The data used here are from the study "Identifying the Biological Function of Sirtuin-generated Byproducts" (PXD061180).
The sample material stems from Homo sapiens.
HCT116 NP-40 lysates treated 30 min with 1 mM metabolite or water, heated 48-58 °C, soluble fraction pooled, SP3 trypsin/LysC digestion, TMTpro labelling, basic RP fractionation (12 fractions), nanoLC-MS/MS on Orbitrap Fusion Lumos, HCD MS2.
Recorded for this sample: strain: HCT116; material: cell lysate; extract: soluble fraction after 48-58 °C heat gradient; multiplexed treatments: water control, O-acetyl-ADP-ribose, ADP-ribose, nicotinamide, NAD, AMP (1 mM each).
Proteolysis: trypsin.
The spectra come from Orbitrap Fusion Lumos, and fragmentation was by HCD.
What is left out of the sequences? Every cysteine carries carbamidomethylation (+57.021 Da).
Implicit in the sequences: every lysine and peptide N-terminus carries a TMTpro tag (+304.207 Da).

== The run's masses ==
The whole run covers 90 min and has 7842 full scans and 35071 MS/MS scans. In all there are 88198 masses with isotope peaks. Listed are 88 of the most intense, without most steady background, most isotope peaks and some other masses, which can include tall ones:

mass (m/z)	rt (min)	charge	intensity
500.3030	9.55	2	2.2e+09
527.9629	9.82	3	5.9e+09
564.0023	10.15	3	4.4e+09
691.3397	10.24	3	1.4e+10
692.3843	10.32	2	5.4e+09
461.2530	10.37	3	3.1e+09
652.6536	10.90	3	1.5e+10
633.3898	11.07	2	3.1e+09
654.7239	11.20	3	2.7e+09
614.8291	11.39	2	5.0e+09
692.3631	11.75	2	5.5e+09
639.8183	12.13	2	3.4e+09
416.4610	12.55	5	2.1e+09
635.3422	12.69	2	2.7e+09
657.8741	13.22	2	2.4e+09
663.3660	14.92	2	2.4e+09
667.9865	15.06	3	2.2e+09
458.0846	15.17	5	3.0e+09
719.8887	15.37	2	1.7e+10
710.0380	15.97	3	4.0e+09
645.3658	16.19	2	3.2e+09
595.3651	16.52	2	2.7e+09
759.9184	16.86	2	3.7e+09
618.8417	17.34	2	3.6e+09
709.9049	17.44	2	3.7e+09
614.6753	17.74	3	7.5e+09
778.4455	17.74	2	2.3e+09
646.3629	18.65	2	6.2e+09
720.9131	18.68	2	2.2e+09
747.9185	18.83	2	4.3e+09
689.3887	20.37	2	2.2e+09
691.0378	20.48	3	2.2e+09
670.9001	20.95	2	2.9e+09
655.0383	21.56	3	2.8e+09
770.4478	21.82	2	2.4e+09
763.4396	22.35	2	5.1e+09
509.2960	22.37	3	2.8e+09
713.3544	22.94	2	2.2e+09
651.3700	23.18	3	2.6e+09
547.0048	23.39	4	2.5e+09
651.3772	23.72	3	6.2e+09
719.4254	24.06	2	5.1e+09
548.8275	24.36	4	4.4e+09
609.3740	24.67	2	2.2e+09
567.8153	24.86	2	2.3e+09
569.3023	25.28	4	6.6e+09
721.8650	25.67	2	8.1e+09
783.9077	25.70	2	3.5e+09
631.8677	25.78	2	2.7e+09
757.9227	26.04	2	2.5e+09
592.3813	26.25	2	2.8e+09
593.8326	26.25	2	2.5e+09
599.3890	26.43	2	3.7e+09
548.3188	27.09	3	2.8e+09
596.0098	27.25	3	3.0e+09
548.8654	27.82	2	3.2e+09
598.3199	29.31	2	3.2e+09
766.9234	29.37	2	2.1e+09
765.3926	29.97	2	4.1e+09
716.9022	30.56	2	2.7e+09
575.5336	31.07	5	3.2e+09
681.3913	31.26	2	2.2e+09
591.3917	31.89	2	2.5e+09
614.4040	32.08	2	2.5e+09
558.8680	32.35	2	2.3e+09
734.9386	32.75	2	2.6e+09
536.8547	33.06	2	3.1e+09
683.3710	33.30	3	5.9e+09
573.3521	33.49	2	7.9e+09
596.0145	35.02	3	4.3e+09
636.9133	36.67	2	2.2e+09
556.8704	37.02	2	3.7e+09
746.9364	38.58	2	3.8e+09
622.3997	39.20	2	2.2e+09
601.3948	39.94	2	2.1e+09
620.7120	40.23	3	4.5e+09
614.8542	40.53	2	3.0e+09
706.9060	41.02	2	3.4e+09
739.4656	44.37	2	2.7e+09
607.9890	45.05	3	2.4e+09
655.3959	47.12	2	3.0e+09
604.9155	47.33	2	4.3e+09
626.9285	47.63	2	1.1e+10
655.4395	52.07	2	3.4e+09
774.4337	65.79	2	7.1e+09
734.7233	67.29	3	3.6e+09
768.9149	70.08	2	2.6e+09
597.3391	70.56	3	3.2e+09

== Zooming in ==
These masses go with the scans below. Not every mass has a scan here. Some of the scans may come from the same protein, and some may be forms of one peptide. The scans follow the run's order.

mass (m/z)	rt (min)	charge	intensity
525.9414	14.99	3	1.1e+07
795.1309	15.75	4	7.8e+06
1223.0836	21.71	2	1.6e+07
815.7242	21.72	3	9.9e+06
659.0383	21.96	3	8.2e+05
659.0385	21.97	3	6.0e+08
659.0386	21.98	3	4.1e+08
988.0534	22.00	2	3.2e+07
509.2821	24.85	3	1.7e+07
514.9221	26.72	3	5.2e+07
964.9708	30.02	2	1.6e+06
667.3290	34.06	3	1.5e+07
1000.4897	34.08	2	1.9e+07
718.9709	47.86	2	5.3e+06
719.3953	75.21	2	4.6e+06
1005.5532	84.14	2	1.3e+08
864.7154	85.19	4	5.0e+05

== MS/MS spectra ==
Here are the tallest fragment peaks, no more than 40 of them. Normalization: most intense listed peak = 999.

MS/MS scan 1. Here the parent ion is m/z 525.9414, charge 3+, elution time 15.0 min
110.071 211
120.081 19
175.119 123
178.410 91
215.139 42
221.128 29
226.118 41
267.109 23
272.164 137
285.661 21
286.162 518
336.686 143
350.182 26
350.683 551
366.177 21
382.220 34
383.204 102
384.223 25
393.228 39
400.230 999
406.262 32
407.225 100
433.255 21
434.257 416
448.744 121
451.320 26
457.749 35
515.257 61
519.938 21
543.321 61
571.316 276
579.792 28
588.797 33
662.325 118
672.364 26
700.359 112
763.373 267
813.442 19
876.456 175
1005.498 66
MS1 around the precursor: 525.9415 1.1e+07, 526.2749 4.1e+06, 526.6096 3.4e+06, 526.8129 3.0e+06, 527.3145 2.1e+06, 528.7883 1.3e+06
Fragment assignments:
| m/z | ion |
|---|---|
| 175.119 | y1 +R |
| 400.230 | y3 +PQ |
| 515.257 | y4 +D |
| 662.325 | y5 +F |
| 763.373 | y6 +T |
| 876.456 | y7 +L |
| 1005.498 | y8 +E |
| 434.257 | b1 +E |
| 571.316 | b2 +H |
| 286.162 | b2^2 |
| 700.359 | b3 +E |
| 350.683 | b3^2 |
| 813.442 | b4 +L |
| 407.225 | b4^2 |
| 457.749 | b5^2 +T |
| 588.797 | b7^2 +FD |
| 382.220 | y3-H2O |
| 383.204 | y3-NH3 |
| 448.744 | b5-H2O^2 |
| 579.792 | b7-H2O^2 |
| 406.262 | a1 |
| 543.321 | a2 |
| 672.364 | a3 |
| 519.938 | prec-H2O^3 |
| 215.139 | internal LT |
| 226.118 | internal PQ |
| 267.109 | internal HE |
| 110.071 | Imm-H |
| 120.081 | Imm-F |
Possible peptides:
1) EHELTFDPQR [99%]

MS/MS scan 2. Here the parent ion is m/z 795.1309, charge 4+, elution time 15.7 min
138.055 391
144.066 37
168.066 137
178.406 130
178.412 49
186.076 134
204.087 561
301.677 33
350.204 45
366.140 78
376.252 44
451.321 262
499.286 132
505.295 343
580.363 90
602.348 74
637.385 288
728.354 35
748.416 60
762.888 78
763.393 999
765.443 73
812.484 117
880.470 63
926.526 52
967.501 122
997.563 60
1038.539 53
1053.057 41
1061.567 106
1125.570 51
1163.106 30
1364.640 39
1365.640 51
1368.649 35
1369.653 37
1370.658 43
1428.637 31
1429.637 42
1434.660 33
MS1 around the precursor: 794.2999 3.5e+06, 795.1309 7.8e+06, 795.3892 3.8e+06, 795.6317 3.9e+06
Fragment assignments:
| m/z | ion |
|---|---|
| 451.321 | y1 +K |
| 580.363 | y2 +E |
| 637.385 | y3 +G |
| 765.443 | y4 +Q |
| 880.470 | y5 +D |
| 967.501 | y6 +S |
| 1038.539 | y7 +A |
| 1125.570 | y8 +S |
| 376.252 | b1 +A |
| 505.295 | b2 +E |
| 602.348 | b3 +P |
| 812.484 | b5 +PL |
| 926.526 | b6 +N |
| 997.563 | b7 +A |
| 748.416 | y4-NH3 |
| 138.055 | HexNAc fragment |
| 144.066 | HexNAc fragment |
| 168.066 | HexNAc-2H2O |
| 186.076 | HexNAc-H2O |
| 204.087 | HexNAc |
| 366.140 | HexHexNAc |
| 1061.567 | Y0^2 |
| 1163.106 | Y1^2 |
Possible peptides:
1) AEPPLN(HexNAc2Hex4)ASASDQGEK with an M+1 precursor [90%]

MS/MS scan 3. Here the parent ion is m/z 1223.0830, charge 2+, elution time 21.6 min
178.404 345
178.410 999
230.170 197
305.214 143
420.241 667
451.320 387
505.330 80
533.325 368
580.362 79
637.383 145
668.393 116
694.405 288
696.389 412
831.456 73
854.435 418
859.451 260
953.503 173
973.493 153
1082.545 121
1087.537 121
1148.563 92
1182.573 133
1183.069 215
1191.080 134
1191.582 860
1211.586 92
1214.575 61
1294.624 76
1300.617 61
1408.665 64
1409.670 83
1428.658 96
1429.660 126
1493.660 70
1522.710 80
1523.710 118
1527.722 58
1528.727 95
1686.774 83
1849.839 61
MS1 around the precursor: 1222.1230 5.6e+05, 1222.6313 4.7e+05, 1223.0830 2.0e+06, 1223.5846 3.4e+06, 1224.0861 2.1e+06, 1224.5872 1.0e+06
Fragment assignments:
| m/z | ion |
|---|---|
| 451.320 | y1 +K |
| 580.362 | y2 +E |
| 637.383 | y3 +G |
| 694.405 | y4 +G |
| 854.435 | y5 +C |
| 953.503 | y6 +V |
| 1082.545 | y7 +E |
| 1211.586 | y8 +E |
| 420.241 | b1 +D |
| 533.325 | b2 +I |
| 696.389 | b3 +Y |
| 859.451 | b4 +Y |
| 973.493 | b5 +N |
| 1087.537 | b6 +N |
| 1294.624 | y9-CH4SO |
| 1408.665 | y10-CH4SO |
| 1522.710 | y11-CH4SO |
| 1428.658 | b9-CH4SO |
| 1527.722 | b10-CH4SO |
| 505.330 | a2 |
| 668.393 | a3 |
| 831.456 | a4 |
| 1191.080 | prec-CH4SO^2 |
| 1214.575 | prec-NH3^2 |
| 305.214 | whole tag |
| 1409.670 | y10-CH4SO 13C |
| 1429.660 | b9-CH4SO 13C |
| 1523.710 | y11-CH4SO 13C |
| 1528.727 | b10-CH4SO 13C |
Possible peptides:
1) DIYYNNM(ox)EEVCGGEK [99%]

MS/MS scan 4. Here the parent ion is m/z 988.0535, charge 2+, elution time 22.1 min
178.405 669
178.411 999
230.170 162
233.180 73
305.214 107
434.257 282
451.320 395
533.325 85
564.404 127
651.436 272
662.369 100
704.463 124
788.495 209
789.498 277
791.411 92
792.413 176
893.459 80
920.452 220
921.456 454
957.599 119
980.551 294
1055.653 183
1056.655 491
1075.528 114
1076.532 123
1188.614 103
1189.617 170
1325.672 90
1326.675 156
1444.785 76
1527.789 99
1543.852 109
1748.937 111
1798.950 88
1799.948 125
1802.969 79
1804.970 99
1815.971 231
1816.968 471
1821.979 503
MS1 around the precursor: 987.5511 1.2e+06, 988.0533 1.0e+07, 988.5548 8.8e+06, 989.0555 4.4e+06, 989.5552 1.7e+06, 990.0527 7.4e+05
Fragment assignments:
| m/z | ion |
|---|---|
| 451.320 | y1 +K |
| 564.404 | y2 +L |
| 651.436 | y3 +S |
| 788.495 | y4 +H |
| 1055.653 | y7 +PGI |
| 434.257 | b1 +E |
| 533.325 | b2 +V |
| 662.369 | b3 +E |
| 791.411 | b4 +E |
| 920.452 | b5 +E |
| 305.214 | whole tag |
Possible peptides:
1) EVEEEPGIHSLK [99%]

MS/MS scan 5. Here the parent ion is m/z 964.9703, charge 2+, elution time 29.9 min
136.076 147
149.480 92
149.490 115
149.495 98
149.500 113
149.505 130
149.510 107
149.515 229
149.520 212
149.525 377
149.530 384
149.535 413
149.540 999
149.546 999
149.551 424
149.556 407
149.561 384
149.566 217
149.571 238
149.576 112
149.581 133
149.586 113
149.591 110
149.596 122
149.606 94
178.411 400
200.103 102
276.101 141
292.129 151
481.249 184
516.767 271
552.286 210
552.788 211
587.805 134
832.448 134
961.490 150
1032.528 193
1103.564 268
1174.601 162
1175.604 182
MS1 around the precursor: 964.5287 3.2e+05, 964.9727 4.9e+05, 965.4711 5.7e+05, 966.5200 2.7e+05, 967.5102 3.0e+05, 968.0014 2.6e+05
Fragment assignments:
| m/z | ion |
|---|---|
| 832.448 | b5 |
| 961.490 | b6 +E |
| 1032.528 | b7 +A |
| 1103.564 | b8 +A |
| 1174.601 | b9 +A |
| 200.103 | y2-H2O |
| 136.076 | Imm-Y |
| 1175.604 | b9 13C |
Possible peptides:
1) NINADEAAAM(ox)GAVYQA [85%]

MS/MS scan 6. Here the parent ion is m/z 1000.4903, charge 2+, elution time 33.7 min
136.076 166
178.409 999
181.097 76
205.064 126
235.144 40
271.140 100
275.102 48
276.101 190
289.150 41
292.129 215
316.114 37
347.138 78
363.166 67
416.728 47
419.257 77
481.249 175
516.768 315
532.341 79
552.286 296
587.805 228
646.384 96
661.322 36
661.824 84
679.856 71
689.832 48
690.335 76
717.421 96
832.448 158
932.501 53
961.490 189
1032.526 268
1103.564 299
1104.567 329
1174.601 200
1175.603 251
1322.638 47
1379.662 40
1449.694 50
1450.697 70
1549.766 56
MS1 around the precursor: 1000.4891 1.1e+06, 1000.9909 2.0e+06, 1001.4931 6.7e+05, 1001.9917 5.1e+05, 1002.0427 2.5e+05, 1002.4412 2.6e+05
Compared with scan 5, this peptide measures about 71.04 Da heavier. The peaks in common include that scan's b5, b6, b7, b8 and b9.
Fragment assignments:
| m/z | ion |
|---|---|
| 289.150 | y3 +QAA |
| 419.257 | b1 +N |
| 532.341 | b2 +I |
| 646.384 | b3 +N |
| 717.421 | b4 +A |
| 832.448 | b5 +D |
| 961.490 | b6 +E |
| 1032.526 | b7 +A |
| 1103.564 | b8 +A |
| 1174.601 | b9 +A |
| 1449.694 | b12 +M(ox)GA |
| 271.140 | y3-H2O |
| 276.101 | internal AM(ox)G |
| 316.114 | internal ADE |
| 347.138 | internal AAM(ox)G |
| 363.166 | internal YQA |
| 136.076 | Imm-Y |
| 1104.567 | b8 13C |
| 1175.603 | b9 13C |
| 1450.697 | b12 13C |
Possible peptides:
1) NINADEAAAM(ox)GAVYQAA [99%]

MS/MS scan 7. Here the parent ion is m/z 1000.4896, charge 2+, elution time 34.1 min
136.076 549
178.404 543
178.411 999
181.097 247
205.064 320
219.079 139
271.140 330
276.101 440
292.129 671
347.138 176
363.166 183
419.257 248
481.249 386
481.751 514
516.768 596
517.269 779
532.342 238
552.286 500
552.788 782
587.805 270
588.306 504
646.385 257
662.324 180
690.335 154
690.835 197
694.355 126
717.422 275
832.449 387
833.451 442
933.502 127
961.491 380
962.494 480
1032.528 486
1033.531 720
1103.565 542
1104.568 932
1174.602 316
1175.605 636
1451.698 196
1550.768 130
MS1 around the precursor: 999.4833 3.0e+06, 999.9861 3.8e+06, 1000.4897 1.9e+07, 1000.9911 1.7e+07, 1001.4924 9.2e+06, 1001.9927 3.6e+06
Same precursor as scan 6 and at about the same time. Recurring here: scan 6's b2, b3, b4, b5, b6, b7, b8 and b9.
Fragment assignments:
| m/z | ion |
|---|---|
| 419.257 | b1 +N |
| 532.342 | b2 +I |
| 646.385 | b3 +N |
| 717.422 | b4 +A |
| 832.449 | b5 +D |
| 961.491 | b6 +E |
| 1032.528 | b7 +A |
| 1103.565 | b8 +A |
| 1174.602 | b9 +A |
| 271.140 | y3-H2O |
| 933.502 | a6 |
| 276.101 | internal AM(ox)G |
| 347.138 | internal AAM(ox)G |
| 363.166 | internal YQA |
| 136.076 | Imm-Y |
Possible peptides:
1) NINADEAAAM(ox)GAVYQAA [99%]

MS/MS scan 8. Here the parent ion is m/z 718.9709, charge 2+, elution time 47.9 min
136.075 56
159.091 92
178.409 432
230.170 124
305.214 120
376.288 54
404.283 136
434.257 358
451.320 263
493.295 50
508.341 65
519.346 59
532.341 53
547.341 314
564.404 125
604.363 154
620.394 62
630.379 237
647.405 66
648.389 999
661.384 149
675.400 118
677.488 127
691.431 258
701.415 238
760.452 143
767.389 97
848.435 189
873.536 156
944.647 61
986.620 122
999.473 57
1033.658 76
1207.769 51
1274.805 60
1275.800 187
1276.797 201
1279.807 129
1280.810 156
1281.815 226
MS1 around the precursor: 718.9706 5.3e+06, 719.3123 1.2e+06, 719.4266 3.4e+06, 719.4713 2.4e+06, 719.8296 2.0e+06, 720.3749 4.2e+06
Fragment assignments:
| m/z | ion |
|---|---|
| 451.320 | y1 +K |
| 564.404 | y2 +L |
| 677.488 | y3 +L |
| 1033.658 | y6 +QEV |
| 404.283 | b1 +V |
| 532.341 | b2 +Q |
| 661.384 | b3 +E |
| 760.452 | b4 +V |
| 873.536 | b5 +L |
| 986.620 | b6 +L |
| 376.288 | a1 |
| 305.214 | whole tag |
Possible peptides:
1) VQEVLLK [99%]

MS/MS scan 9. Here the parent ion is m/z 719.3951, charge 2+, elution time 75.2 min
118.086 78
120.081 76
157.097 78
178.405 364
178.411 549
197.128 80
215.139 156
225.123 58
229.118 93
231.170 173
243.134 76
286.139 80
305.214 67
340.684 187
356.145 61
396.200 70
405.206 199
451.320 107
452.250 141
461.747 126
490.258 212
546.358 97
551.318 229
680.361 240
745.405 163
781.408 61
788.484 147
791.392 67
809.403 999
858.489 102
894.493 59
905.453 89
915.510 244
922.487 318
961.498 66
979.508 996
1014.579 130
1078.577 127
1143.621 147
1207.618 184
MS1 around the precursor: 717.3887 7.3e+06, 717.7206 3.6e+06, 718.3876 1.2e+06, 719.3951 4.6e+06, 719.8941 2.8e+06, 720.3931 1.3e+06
Fragment assignments:
| m/z | ion |
|---|---|
| 118.086 | y1 +V |
| 231.170 | y2 +L |
| 452.250 | b1 +M(ox) |
| 551.318 | b2 +V |
| 680.361 | b3 +E |
| 809.403 | b4 +E |
| 922.487 | b5 +I |
| 979.508 | b6 +G |
| 1078.577 | b7 +V |
| 1207.618 | b8 +E |
| 745.405 | b4-CH4SO |
| 791.392 | b4-H2O |
| 858.489 | b5-CH4SO |
| 915.510 | b6-CH4SO |
| 961.498 | b6-H2O |
| 1014.579 | b7-CH4SO |
| 1143.621 | b8-CH4SO |
| 781.408 | a4 |
| 894.493 | a5 |
| 157.097 | internal GV |
| 215.139 | internal EI-CO |
| 225.123 | internal EI-H2O |
| 229.118 | internal VE |
| 243.134 | internal EI |
| 286.139 | internal GVE |
| 305.214 | whole tag |
Possible peptides:
1) M(ox)VEEIGVELV [99%]

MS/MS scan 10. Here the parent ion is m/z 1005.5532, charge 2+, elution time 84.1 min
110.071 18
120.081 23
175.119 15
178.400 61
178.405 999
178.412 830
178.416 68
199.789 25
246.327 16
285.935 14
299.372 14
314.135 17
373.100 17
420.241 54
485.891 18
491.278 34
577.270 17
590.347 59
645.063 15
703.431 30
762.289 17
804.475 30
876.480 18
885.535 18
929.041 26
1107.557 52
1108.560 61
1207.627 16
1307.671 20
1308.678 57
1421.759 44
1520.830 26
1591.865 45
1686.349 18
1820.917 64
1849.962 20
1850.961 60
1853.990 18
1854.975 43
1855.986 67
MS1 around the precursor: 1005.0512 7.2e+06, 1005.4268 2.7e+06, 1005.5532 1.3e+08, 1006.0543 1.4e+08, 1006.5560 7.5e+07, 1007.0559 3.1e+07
Fragment assignments:
| m/z | ion |
|---|---|
| 175.119 | y1 +R |
| 1107.557 | y9 |
| 1307.671 | y11 +TV |
| 420.241 | b1 +D |
| 491.278 | b2 +A |
| 590.347 | b3 +V |
| 703.431 | b4 +I |
| 804.475 | b5 +T |
| 885.535 | b6-H2O |
| 120.081 | Imm-F |
| 1108.560 | y9 13C |
Possible peptides:
1) DAVITVPVFFNQAER [90%]

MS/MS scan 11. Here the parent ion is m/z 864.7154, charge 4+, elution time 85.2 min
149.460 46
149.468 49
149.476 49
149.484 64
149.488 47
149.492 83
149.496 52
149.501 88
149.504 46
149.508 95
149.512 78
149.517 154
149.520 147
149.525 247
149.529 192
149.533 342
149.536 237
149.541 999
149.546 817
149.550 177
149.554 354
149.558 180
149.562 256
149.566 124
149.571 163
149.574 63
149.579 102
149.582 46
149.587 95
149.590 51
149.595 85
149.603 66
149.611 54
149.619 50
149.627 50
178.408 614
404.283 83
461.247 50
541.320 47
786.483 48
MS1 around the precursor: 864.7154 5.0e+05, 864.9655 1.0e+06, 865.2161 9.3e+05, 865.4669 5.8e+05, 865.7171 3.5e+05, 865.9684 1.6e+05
Fragment assignments:
| m/z | ion |
|---|---|
| 461.247 | y5 |
| 786.483 | y8 +ILV |
| 404.283 | b1 +V |
Possible peptides:
1) VPGPVQQALQSAEM(ox)SLDEIEQVILVGGATR [60%]

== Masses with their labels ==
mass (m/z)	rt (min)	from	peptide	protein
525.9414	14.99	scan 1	EHELTFDPQR	HYOU1
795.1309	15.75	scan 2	AEPPLN(HexNAc2Hex4)ASASDQGEK with an M+1 precursor	HYOU1
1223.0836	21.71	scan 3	DIYYNNM(ox)EEVCGGEK	ATL3
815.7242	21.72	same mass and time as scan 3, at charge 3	DIYYNNM(ox)EEVCGGEK	ATL3
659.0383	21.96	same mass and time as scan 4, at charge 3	EVEEEPGIHSLK	HYOU1
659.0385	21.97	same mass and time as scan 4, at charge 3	EVEEEPGIHSLK	HYOU1
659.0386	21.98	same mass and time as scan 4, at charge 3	EVEEEPGIHSLK	HYOU1
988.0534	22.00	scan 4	EVEEEPGIHSLK	HYOU1
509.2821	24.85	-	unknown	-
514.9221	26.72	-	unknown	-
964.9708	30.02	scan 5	NINADEAAAM(ox)GAVYQA	HYOU1
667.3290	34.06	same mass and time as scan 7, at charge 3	NINADEAAAM(ox)GAVYQAA	HYOU1
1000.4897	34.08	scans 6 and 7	NINADEAAAM(ox)GAVYQAA	HYOU1
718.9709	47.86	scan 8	VQEVLLK	HYOU1
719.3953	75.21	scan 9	M(ox)VEEIGVELV	HYOU1
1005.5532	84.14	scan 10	DAVITVPVFFNQAER	HYOU1
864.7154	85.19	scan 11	VPGPVQQALQSAEM(ox)SLDEIEQVILVGGATR (uncertain)	HYOU1, if the peptide is right

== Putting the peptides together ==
- Scans 1, 2, 4, 5, 6, 7, 8, 9 and 10: 8 peptides of Hypoxia up-regulated protein 1 (HYOU1, Q9Y4L1). These scans cover residues 122-131, 171-185, 392-398, 408-424, 452-463, 695-704 and 926-940 of its 999 residues. Scan 11 may belong here too.